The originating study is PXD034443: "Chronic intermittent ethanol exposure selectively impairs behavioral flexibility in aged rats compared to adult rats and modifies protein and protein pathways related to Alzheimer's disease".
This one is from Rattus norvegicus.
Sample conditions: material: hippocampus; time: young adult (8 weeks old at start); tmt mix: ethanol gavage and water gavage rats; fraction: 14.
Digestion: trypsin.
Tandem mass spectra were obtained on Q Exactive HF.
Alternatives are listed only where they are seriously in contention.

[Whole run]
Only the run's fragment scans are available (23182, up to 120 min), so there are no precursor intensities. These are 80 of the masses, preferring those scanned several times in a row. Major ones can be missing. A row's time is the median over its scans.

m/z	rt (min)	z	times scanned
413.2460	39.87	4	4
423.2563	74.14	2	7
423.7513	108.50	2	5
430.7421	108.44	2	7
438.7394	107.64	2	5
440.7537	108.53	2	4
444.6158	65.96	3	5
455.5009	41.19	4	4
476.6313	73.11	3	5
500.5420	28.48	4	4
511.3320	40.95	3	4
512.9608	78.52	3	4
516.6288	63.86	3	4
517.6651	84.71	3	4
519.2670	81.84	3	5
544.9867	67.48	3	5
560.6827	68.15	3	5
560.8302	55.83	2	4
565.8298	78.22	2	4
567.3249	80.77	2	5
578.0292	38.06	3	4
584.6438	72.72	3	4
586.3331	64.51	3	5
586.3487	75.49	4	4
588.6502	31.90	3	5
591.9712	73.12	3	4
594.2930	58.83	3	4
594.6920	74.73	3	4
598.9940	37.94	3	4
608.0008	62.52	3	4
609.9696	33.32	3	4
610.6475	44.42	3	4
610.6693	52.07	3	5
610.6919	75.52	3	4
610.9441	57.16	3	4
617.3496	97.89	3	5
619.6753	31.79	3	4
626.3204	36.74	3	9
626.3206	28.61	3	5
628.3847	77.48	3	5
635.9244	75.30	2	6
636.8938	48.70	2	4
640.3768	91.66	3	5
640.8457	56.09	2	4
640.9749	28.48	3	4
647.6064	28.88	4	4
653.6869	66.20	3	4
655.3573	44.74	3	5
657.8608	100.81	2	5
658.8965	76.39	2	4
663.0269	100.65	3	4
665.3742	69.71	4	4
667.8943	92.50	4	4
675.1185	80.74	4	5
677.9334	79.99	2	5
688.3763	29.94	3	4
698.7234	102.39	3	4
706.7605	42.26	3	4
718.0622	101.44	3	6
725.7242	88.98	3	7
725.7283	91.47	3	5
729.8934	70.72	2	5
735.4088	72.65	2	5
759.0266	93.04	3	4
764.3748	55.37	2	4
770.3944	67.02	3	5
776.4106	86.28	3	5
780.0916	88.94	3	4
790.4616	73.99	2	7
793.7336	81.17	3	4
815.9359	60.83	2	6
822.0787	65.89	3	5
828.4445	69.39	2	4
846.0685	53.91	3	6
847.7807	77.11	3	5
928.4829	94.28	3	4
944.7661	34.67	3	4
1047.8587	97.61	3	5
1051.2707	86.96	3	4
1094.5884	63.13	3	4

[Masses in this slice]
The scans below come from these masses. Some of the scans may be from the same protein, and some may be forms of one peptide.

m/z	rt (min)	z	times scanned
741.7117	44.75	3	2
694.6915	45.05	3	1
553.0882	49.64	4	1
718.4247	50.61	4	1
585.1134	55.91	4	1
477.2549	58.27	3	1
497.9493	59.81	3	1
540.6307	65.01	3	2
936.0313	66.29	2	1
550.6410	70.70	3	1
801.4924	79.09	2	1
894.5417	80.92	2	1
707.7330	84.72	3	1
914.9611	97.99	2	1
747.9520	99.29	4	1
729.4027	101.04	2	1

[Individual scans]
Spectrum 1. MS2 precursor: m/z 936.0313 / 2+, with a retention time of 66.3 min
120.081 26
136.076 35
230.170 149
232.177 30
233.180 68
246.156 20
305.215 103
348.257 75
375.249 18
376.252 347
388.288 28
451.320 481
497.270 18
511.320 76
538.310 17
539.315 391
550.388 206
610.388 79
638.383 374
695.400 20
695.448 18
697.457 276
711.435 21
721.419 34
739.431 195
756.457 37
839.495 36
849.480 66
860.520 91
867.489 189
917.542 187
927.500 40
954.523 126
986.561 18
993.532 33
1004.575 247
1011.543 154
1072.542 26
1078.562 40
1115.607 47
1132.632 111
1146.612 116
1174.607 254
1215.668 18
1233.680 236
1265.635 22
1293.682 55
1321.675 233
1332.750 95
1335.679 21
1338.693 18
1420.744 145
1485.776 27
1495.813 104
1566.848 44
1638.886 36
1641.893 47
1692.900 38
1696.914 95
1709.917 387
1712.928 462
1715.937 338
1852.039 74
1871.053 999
Candidate peptides: {"[TMTpro]-AYVTQSGYFVK[TMTpro]": "near certain"}
Assigned peaks:
120.08	Imm-F
136.08	Imm-Y
305.22	cleaved tag
348.26	a1
376.25	b1
451.32	y1
511.32	a2
539.32	b2
550.39	y2
610.39	a3
638.38	b3
697.46	y3
711.44	a4
721.42	b4-H2O
739.43	b4
839.50	a5
849.48	b5-H2O
860.52	y4
867.49	b5
917.54	y5
954.52	b6
986.56	y6-H2O
993.53	b7-H2O
1004.58	y6
1011.54	b7
1115.61	y7-NH3
1132.63	y7
1146.61	a8
1174.61	b8
1215.67	y8-H2O
1233.68	y8
1293.68	a9
1321.68	b9
1332.75	y9
1420.74	b10
1495.81	y10
1871.05	p

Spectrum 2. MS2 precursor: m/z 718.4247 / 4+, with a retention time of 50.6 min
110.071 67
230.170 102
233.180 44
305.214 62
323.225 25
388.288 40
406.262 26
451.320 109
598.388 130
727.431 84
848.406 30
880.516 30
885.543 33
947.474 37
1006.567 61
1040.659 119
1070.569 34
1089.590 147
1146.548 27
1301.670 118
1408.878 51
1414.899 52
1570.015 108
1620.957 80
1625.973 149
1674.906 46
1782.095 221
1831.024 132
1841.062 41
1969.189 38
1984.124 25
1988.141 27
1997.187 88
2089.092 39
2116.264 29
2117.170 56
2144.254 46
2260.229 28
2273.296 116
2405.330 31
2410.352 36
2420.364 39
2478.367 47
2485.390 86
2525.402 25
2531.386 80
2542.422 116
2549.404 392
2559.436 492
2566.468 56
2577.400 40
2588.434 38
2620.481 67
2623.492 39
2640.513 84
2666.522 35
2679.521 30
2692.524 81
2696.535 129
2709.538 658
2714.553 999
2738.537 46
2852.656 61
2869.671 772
Candidate peptides: {"[TMTpro]-TTTK[TMTpro]PK[TMTpro]PDSQFEFK[TMTpro]": "near certain"}
Assigned peaks:
305.21	cleaved tag
406.26	b1
451.32	y1
598.39	y2
727.43	y3
1040.66	b4
1089.59	y6
1301.67	y8
1570.02	b6
1782.10	b8
1831.02	y10
1969.19	a10
1997.19	b10
2116.26	a11
2144.25	b11
2273.30	b12
2420.36	b13

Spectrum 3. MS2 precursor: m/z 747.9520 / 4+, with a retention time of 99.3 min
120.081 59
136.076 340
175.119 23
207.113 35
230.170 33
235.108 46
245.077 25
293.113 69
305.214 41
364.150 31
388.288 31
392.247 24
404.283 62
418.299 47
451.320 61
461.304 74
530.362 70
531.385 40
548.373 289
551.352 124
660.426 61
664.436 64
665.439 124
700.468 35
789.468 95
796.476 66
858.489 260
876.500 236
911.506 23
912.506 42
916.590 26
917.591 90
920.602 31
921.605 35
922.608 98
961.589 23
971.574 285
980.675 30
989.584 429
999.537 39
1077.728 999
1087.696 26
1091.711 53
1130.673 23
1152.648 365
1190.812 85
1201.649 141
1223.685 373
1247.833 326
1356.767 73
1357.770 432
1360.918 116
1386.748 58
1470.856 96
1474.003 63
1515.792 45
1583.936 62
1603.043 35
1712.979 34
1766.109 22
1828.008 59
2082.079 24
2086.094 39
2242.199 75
Candidate peptides: {"[TMTpro]-ILEESLYAYELLGIPK[TMTpro]PK[TMTpro]": "near certain"}
Assigned peaks:
136.08	Imm-Y
207.11	internal YA-CO
235.11	internal YA
293.11	internal YE
305.21	cleaved tag
364.15	internal AYE
418.30	b1
451.32	y1
530.36	y2-H2O
531.39	b2
548.37	y2
660.43	b3
700.47	internal GIPK[TMTpro]
789.47	b4
858.49	b5-H2O
876.50	b5
961.59	a6
971.57	b6-H2O
980.68	y3
989.58	b6
1077.73	y4
1152.65	b7
1190.81	y5
1223.69	b8
1247.83	y6
1360.92	y7
1386.75	b9
1474.00	y8
1515.79	b10
1603.04	y9
1766.11	y10

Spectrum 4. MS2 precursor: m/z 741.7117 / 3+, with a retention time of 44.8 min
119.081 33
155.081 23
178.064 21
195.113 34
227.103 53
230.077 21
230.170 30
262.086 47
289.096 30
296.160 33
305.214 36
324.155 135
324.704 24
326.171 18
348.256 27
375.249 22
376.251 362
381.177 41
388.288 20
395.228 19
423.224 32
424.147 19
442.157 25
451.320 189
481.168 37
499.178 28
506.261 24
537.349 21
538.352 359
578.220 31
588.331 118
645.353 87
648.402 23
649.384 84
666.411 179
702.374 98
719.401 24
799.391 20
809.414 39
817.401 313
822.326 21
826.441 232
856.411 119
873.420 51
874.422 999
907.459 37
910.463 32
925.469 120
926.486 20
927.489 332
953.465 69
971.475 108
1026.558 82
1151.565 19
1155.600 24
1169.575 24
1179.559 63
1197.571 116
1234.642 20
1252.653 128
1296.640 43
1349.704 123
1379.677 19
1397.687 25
Candidate peptides: {"[TMTpro]-APDGGDGPPEVTC[Carbamidomethyl]QSK[TMTpro]": "near certain"}
Assigned peaks:
155.08	internal GP
195.11	internal PP
227.10	internal PE
230.08	internal DGG
262.09	internal TC[Carbamidomethyl]
289.10	internal C[Carbamidomethyl]Q
305.21	cleaved tag
324.16	internal PPE
324.70	y3-H2O 2+
326.17	internal PEV
348.26	a1
376.25	b1
381.18	internal GPPE
423.22	internal PPEV
442.16	internal PDGGD
451.32	y1
499.18	internal PDGGDG
538.35	y2
588.33	b3
645.35	b4
648.40	y3-H2O
649.38	y3-NH3
666.41	y3
702.37	b5
799.39	b6-H2O
809.41	y4-NH3
817.40	b6
826.44	y4
856.41	b7-H2O
874.42	b7
910.46	y5-NH3
927.49	y5
953.47	b8-H2O
971.48	b8
1026.56	y6
1155.60	y7
1169.58	a10
1179.56	b10-H2O
1197.57	b10
1234.64	y8-H2O
1252.65	y8
1296.64	b11
1349.70	y9
1379.68	b12-H2O
1397.69	b12

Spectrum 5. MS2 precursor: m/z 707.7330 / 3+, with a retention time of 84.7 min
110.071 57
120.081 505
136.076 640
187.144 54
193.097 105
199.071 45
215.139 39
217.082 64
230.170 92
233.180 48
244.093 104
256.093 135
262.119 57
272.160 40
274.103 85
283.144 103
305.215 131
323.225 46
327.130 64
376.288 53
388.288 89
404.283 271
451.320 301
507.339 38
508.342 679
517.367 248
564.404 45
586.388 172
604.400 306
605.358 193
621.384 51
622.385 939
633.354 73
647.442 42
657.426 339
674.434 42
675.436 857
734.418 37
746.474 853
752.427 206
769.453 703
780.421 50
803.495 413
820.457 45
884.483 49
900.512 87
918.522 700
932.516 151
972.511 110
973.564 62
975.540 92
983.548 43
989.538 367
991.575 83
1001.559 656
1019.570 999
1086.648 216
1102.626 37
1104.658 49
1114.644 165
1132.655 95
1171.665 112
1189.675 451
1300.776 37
Candidate peptides: {"[TMTpro]-VLSAAGDTLGYFNGK[TMTpro]": "near certain"}
Assigned peaks:
120.08	Imm-F
136.08	Imm-Y
187.14	internal TL-CO
199.07	internal DT-H2O
215.14	internal TL
217.08	internal DT
244.09	internal AGD
256.09	internal GDT-H2O
262.12	internal FN
272.16	internal LSA
274.10	internal GDT
305.22	cleaved tag
376.29	a1
404.28	b1
451.32	y1
508.34	y2
517.37	b2
586.39	b3-H2O
604.40	b3
605.36	y3-NH3
622.39	y3
647.44	a4
657.43	b4-H2O
675.44	b4
746.47	b5
752.43	y4-NH3
769.45	y4
803.50	b6
900.51	b7-H2O
918.52	b7
932.52	y5
972.51	y6-NH3
989.54	y6
991.58	a8
1001.56	b8-H2O
1019.57	b8
1102.63	y7
1104.66	a9
1114.64	b9-H2O
1132.66	b9
1171.67	b10-H2O
1189.68	b10

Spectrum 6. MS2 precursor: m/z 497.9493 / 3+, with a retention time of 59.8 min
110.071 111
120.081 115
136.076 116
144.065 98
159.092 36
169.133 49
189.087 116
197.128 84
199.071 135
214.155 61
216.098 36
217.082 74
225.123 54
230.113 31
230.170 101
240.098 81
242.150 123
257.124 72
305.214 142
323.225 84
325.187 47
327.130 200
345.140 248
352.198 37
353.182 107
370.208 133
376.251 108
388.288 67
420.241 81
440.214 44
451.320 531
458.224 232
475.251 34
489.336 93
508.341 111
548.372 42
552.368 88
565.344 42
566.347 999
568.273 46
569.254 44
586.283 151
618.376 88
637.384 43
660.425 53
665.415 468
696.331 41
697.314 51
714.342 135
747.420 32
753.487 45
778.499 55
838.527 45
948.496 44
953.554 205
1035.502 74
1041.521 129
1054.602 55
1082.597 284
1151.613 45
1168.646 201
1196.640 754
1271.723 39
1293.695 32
Candidate peptides: {"DTQLQQIVDK[TMTpro]": "near certain"}
Assigned peaks:
189.09	a2
199.07	b2-H2O
214.16	internal QL-CO
217.08	b2
230.11	internal TQ
242.15	internal QL
257.12	internal QQ
305.21	cleaved tag
327.13	b3-H2O
345.14	b3
370.21	internal QLQ
440.21	b4-H2O
451.32	y1
458.22	b4
565.34	y7-H2O 2+
566.35	y2
568.27	b5-H2O
569.25	b5-NH3
586.28	b5
665.42	y3
696.33	b6-H2O
697.31	b6-NH3
714.34	b6
778.50	y4
1041.52	b9

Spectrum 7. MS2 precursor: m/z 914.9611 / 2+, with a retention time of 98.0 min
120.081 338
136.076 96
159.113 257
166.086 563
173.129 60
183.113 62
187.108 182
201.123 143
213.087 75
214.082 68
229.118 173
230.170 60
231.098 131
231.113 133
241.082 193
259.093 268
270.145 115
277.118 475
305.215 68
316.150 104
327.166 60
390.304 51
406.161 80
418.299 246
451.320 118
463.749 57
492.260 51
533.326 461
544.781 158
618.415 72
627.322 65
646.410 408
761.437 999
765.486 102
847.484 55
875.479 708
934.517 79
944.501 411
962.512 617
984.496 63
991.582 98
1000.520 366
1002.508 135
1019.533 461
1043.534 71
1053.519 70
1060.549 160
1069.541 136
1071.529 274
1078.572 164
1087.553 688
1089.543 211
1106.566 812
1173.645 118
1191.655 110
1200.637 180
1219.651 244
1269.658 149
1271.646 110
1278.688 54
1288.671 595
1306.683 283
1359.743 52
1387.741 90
Candidate peptides: {"[TMTpro]-LDLDNSGSLSVEEF": "near certain"}
Assigned peaks:
120.08	Imm-F
159.11	internal SV-CO
166.09	y1
173.13	internal SL-CO
183.11	internal SL-H2O
187.11	internal SV
201.12	internal SL
229.12	internal DL
231.10	internal EE-CO
241.08	internal EE-H2O
259.09	internal EE
277.12	y2-H2O
305.22	cleaved tag
316.15	internal SVE
390.30	a1
406.16	y3-H2O
418.30	b1
533.33	b2
618.42	a3
646.41	b3
761.44	b4
847.48	a5
875.48	b5
934.52	a6
944.50	b6-H2O
962.51	b6
1002.51	b7-NH3
1019.53	b7
1078.57	a8
1089.54	b8-NH3
1106.57	b8
1191.66	a9
1219.65	b9
1278.69	a10
1288.67	b10-H2O
1306.68	b10
1387.74	b11-H2O

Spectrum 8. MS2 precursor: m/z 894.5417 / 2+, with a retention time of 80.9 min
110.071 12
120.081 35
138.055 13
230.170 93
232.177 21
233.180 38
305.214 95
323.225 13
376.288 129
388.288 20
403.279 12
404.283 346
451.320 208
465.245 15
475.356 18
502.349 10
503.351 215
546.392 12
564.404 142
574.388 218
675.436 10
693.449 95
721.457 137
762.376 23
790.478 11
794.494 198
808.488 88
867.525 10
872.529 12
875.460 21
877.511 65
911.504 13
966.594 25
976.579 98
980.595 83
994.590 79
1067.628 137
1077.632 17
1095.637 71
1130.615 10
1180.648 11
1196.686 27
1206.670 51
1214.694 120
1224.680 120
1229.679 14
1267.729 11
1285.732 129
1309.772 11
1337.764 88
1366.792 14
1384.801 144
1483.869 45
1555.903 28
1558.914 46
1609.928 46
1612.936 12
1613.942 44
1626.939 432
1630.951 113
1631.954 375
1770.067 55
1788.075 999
Candidate peptides: {"[TMTpro]-VVAFSSVTELK[TMTpro]": "near certain"}
Assigned peaks:
120.08	Imm-F
305.21	cleaved tag
376.29	a1
404.28	b1
451.32	y1
475.36	a2
503.35	b2
546.39	a3
564.40	y2
574.39	b3
675.44	y3-H2O
693.45	y3
721.46	b4
790.48	b5-H2O
794.49	y4
808.49	b5
877.51	b6-H2O
966.59	a7
976.58	b7-H2O
980.60	y6
994.59	b7
1067.63	y7
1077.63	b8-H2O
1095.64	b8
1196.69	y8-H2O
1206.67	b9-H2O
1214.69	y8
1224.68	b9
1267.73	y9-H2O
1285.73	y9
1309.77	a10
1337.76	b10
1366.79	y10-H2O
1384.80	y10
1788.08	p

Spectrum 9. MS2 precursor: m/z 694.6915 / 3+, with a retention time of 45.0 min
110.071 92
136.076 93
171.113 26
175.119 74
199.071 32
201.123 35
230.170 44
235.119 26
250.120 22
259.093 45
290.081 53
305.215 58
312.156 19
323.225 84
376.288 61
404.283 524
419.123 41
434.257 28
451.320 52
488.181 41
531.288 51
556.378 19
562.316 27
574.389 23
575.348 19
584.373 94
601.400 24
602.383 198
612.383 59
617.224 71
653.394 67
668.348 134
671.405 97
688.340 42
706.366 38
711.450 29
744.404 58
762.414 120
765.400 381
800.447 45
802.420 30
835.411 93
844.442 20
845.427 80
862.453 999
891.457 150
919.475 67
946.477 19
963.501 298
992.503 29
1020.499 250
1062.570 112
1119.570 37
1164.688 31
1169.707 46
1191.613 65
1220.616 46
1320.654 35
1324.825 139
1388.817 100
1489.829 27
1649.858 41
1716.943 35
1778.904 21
Candidate peptides: {"[TMTpro]-VPTC[Carbamidomethyl]EEVTPPHNLER": "near certain"}
Assigned peaks:
110.07	Imm-H
175.12	y1
201.12	internal VT
235.12	internal PH
259.09	internal EE
290.08	internal C[Carbamidomethyl]E
305.22	cleaved tag
376.29	a1
404.28	b1
419.12	internal C[Carbamidomethyl]EE
488.18	internal PTC[Carbamidomethyl]E
531.29	y4
574.39	a3
584.37	b3-H2O
602.38	b3
617.22	internal PTC[Carbamidomethyl]EE
668.35	y5
688.34	internal PPHNLE
744.40	b4-H2O
762.41	b4
765.40	y6
844.44	y7-H2O
845.43	y7-NH3
862.45	y7
891.46	b5
946.48	y8-NH3
963.50	y8
992.50	a6
1020.50	b6
1062.57	y9
1119.57	b7
1191.61	y10
1220.62	b8
1320.65	y11
1778.90	b13

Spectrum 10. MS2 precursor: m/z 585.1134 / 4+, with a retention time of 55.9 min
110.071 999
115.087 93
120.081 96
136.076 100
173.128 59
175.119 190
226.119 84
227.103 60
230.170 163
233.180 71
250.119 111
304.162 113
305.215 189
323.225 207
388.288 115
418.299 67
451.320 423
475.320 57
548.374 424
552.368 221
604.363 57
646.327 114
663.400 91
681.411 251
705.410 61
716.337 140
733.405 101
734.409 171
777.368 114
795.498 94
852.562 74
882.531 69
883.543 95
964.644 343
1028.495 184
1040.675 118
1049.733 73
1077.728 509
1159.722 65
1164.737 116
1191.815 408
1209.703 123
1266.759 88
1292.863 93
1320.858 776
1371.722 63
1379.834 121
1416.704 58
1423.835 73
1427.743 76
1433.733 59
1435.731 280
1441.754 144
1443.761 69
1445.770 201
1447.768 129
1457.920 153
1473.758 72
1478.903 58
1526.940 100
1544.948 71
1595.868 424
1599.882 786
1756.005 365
Candidate peptides: {"[TMTpro]-K[TMTpro]NLLLEHSLETK[TMTpro]": "very likely"}
Assigned peaks:
110.07	Imm-H
305.22	cleaved tag
451.32	y1
552.37	y2
663.40	y3-H2O
681.41	y3
964.64	b3
1049.73	a4
1077.73	b4

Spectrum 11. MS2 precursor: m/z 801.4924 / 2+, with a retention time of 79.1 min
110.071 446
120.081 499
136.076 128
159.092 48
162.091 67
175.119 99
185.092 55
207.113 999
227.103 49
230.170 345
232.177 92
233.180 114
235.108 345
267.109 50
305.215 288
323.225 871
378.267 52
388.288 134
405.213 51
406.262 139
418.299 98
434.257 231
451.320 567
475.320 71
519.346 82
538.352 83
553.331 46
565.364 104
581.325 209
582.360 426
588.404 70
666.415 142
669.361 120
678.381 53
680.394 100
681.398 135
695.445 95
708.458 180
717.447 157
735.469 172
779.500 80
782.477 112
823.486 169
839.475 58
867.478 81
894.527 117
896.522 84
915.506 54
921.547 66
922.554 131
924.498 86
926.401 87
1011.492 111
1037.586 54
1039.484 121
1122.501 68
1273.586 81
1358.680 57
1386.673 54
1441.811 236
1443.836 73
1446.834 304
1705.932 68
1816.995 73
Candidate peptides: {"[TMTpro]-TLFIN[Deamidated]GISK[TMTpro]": "near certain"}
Assigned peaks:
120.08	Imm-F
305.22	cleaved tag
378.27	a1
406.26	b1
451.32	y1
519.35	b2
538.35	y2
666.42	b3
708.46	y4
779.50	b4
823.49	y5
894.53	b5

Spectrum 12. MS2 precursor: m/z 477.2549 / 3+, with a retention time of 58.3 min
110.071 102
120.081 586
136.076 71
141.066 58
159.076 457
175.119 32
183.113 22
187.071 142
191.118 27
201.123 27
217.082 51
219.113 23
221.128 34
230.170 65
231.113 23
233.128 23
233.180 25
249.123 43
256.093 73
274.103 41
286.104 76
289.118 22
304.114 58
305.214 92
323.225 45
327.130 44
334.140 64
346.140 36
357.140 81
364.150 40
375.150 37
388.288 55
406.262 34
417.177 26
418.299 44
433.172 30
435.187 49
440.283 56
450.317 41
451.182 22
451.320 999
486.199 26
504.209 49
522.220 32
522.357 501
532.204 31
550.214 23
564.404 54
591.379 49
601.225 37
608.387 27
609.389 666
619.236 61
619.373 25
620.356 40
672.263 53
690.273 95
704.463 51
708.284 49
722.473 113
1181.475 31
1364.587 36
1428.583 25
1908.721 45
Candidate peptides: {"DAFTDSALSAK[TMTpro]": "near certain"}
Assigned peaks:
120.08	Imm-F
159.08	a2
183.11	internal LS-H2O
187.07	b2
191.12	internal AF-CO
201.12	internal LS
217.08	internal TD
219.11	internal AF
221.13	internal FT-CO
231.11	internal FT-H2O
249.12	internal FT
256.09	internal DSA-H2O
274.10	internal DSA
286.10	internal TDS-H2O
304.11	internal TDS
305.21	cleaved tag
334.14	b3
346.14	internal FTD-H2O
364.15	internal FTD
375.15	internal TDSA
417.18	b4-H2O
435.19	b4
451.18	internal FTDS
451.32	y1
522.22	a5
522.36	y2
532.20	b5-H2O
550.21	b5
591.38	y3-H2O
609.39	y3
619.24	b6-H2O
690.27	b7-H2O
704.46	y4-H2O
708.28	b7
722.47	y4

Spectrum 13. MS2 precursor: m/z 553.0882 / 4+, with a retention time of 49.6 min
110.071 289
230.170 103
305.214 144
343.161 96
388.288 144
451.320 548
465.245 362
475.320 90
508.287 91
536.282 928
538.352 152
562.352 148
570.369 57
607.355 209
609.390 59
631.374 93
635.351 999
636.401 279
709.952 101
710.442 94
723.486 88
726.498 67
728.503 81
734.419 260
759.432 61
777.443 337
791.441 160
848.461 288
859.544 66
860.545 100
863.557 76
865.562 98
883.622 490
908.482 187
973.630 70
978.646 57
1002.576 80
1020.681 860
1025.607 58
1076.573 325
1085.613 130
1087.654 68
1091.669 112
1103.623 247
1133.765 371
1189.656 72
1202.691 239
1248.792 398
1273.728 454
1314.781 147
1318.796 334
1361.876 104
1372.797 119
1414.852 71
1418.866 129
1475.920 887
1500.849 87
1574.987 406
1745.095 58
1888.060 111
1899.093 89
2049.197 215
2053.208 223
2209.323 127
Candidate peptides: {"[TMTpro]-C[Carbamidomethyl]AVVGGLDIHK[TMTpro]K[TMTpro]": "near certain"}
Assigned peaks:
110.07	Imm-H
305.21	cleaved tag
343.16	internal GGLD
451.32	y1
465.25	b1
508.29	a2
536.28	b2
570.37	internal HK[TMTpro]
607.36	a3
635.35	b3
709.95	y7 2+
734.42	b4
791.44	b5
848.46	b6
883.62	y2
1020.68	y3
1076.57	b8
1133.77	y4
1189.66	b9
1248.79	y5
1361.88	y6
1475.92	y8
1574.99	y9
1745.10	y11
2209.32	p

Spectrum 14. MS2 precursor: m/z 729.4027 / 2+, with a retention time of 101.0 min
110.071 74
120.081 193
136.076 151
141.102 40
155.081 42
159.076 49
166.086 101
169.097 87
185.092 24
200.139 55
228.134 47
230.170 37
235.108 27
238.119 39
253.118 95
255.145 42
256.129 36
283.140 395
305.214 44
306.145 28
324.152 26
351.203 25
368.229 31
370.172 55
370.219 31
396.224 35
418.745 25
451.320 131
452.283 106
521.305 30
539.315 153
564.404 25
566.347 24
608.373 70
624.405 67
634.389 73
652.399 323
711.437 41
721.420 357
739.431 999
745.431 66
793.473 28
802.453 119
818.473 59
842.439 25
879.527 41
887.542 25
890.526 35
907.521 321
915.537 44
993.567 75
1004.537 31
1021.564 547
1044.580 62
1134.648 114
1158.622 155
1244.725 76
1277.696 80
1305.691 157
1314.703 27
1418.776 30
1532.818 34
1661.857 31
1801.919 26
Candidate peptides: {"[TMTpro]-FSISPANIASF": "near certain"}
Assigned peaks:
120.08	Imm-F
141.10	internal PA-CO
159.08	internal AS
166.09	y1
169.10	internal PA
185.09	internal SP
200.14	internal NI-CO
228.13	internal NI
235.11	y2-H2O
238.12	internal SPA-H2O
253.12	y2
256.13	internal SPA
283.14	internal PAN
305.21	cleaved tag
306.15	y3-H2O
324.15	y3
370.17	internal SPAN
396.22	internal PANI
452.28	b1
521.31	b2-H2O
539.32	b2
624.41	a3
634.39	b3-H2O
652.40	b3
711.44	a4
721.42	b4-H2O
739.43	b4
818.47	b5-H2O
879.53	a6
907.52	b6
993.57	a7
1004.54	b7-NH3
1021.56	b7
1134.65	b8

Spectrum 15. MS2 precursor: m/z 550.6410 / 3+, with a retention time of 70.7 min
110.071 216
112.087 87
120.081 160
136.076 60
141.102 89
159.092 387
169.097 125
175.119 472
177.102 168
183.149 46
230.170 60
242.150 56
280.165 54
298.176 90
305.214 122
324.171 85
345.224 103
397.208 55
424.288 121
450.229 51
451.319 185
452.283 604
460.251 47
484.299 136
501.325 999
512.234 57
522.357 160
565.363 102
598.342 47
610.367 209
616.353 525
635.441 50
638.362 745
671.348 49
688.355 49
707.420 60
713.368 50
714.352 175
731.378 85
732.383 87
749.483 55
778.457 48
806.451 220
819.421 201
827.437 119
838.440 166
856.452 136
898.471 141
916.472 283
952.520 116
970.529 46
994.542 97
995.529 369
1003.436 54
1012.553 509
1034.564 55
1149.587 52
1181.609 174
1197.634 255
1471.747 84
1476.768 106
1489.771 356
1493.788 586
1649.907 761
Candidate peptides: {"[TMTpro]-FWPAIDDGLRR": "near certain"}
Assigned peaks:
112.09	Imm-R-NH3
120.08	Imm-F
141.10	internal PA-CO
159.09	Imm-W
169.10	internal PA
175.12	y1
305.21	cleaved tag
397.21	internal PAID
424.29	a1
452.28	b1
484.30	y4-NH3
501.33	y4
512.23	internal PAIDD
598.34	y5-H2O
610.37	a2
616.35	y5
638.36	b2
707.42	a3
713.37	y6-H2O
714.35	y6-NH3
731.38	y6
778.46	a4
806.45	b4
827.44	y7-NH3
898.47	y8-NH3
994.54	y9-H2O
995.53	y9-NH3
1012.55	y9
1034.56	b6
1149.59	b7
1181.61	y10-NH3
1649.91	p

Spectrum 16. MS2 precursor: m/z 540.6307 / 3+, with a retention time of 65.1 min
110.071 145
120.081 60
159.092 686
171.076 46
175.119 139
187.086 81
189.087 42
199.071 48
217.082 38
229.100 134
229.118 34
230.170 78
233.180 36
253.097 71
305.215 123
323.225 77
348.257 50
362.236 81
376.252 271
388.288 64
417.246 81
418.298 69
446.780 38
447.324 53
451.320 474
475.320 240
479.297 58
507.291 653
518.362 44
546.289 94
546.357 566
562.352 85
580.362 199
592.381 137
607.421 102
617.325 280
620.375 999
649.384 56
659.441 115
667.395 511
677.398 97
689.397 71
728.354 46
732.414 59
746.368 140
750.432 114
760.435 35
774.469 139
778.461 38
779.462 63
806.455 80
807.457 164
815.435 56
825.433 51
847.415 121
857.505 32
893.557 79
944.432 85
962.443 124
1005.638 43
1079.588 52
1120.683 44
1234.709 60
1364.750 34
Candidate peptides: {"[TMTpro]-AMLWM[Oxidation]SEK[TMTpro]": "near certain"}
Assigned peaks:
159.09	Imm-W
189.09	internal SE-CO
199.07	internal SE-H2O
217.08	internal SE
305.22	cleaved tag
348.26	a1
376.25	b1
451.32	y1
479.30	a2
507.29	b2
562.35	y2-H2O
580.36	y2
592.38	a3
620.38	b3
649.38	y3-H2O
667.40	y3
750.43	y4-CH4SO
778.46	a4
806.46	b4

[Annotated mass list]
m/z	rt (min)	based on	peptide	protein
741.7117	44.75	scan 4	[TMTpro]-APDGGDGPPEVTC[Carbamidomethyl]QSK[TMTpro]	Lmtk2
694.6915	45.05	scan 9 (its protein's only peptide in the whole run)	[TMTpro]-VPTC[Carbamidomethyl]EEVTPPHNLER	Rbl2 (rests on one peptide)
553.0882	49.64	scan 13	[TMTpro]-C[Carbamidomethyl]AVVGGLDIHK[TMTpro]K[TMTpro]	Ppp3r1
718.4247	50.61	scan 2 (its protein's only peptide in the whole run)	[TMTpro]-TTTK[TMTpro]PK[TMTpro]PDSQFEFK[TMTpro]	Magi1 (rests on one peptide)
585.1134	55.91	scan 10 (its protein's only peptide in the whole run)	[TMTpro]-K[TMTpro]NLLLEHSLETK[TMTpro]	Vps37a (rests on one peptide)
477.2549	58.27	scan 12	DAFTDSALSAK[TMTpro]	Atxn2
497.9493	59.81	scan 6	DTQLQQIVDK[TMTpro]	Ppp3r1
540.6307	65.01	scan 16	[TMTpro]-AMLWM[Oxidation]SEK[TMTpro]	Pfkl
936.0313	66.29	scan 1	[TMTpro]-AYVTQSGYFVK[TMTpro]	Adprh
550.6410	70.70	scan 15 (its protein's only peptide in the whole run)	[TMTpro]-FWPAIDDGLRR	Pld3 (rests on one peptide)
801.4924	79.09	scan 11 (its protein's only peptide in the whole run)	[TMTpro]-TLFIN[Deamidated]GISK[TMTpro]	Tmem63b (rests on one peptide)
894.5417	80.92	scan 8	[TMTpro]-VVAFSSVTELK[TMTpro]	Pfkl
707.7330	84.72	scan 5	[TMTpro]-VLSAAGDTLGYFNGK[TMTpro]	Adprh
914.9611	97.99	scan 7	[TMTpro]-LDLDNSGSLSVEEF	Ppp3r1
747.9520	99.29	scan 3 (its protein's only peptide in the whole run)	[TMTpro]-ILEESLYAYELLGIPK[TMTpro]PK[TMTpro]	Gnpat (rests on one peptide)
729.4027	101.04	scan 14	[TMTpro]-FSISPANIASF	Lmtk2

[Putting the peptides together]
- Scans 1 and 5: 2 peptides of ADP-ribosylhydrolase ARH1 (Adprh, Q02589). These scans cover residues 14-28 and 209-219 of its 362 residues.
- Scans 4 and 14: 2 peptides of Serine/threonine-protein kinase LMTK2 (Lmtk2, D3ZBH5). These scans cover residues 855-870 and 1599-1609 of its 1631 residues.
- Scans 6, 7 and 13: 3 peptides of Calcineurin subunit B type 1 (Ppp3r1, P63100). These scans cover residues 30-43, 126-135 and 154-165 of its 170 residues.
- Scans 8 and 16: 2 peptides of ATP-dependent 6-phosphofructokinase, liver type (Pfkl, P30835). These scans cover residues 682-689 and 716-726 of its 780 residues.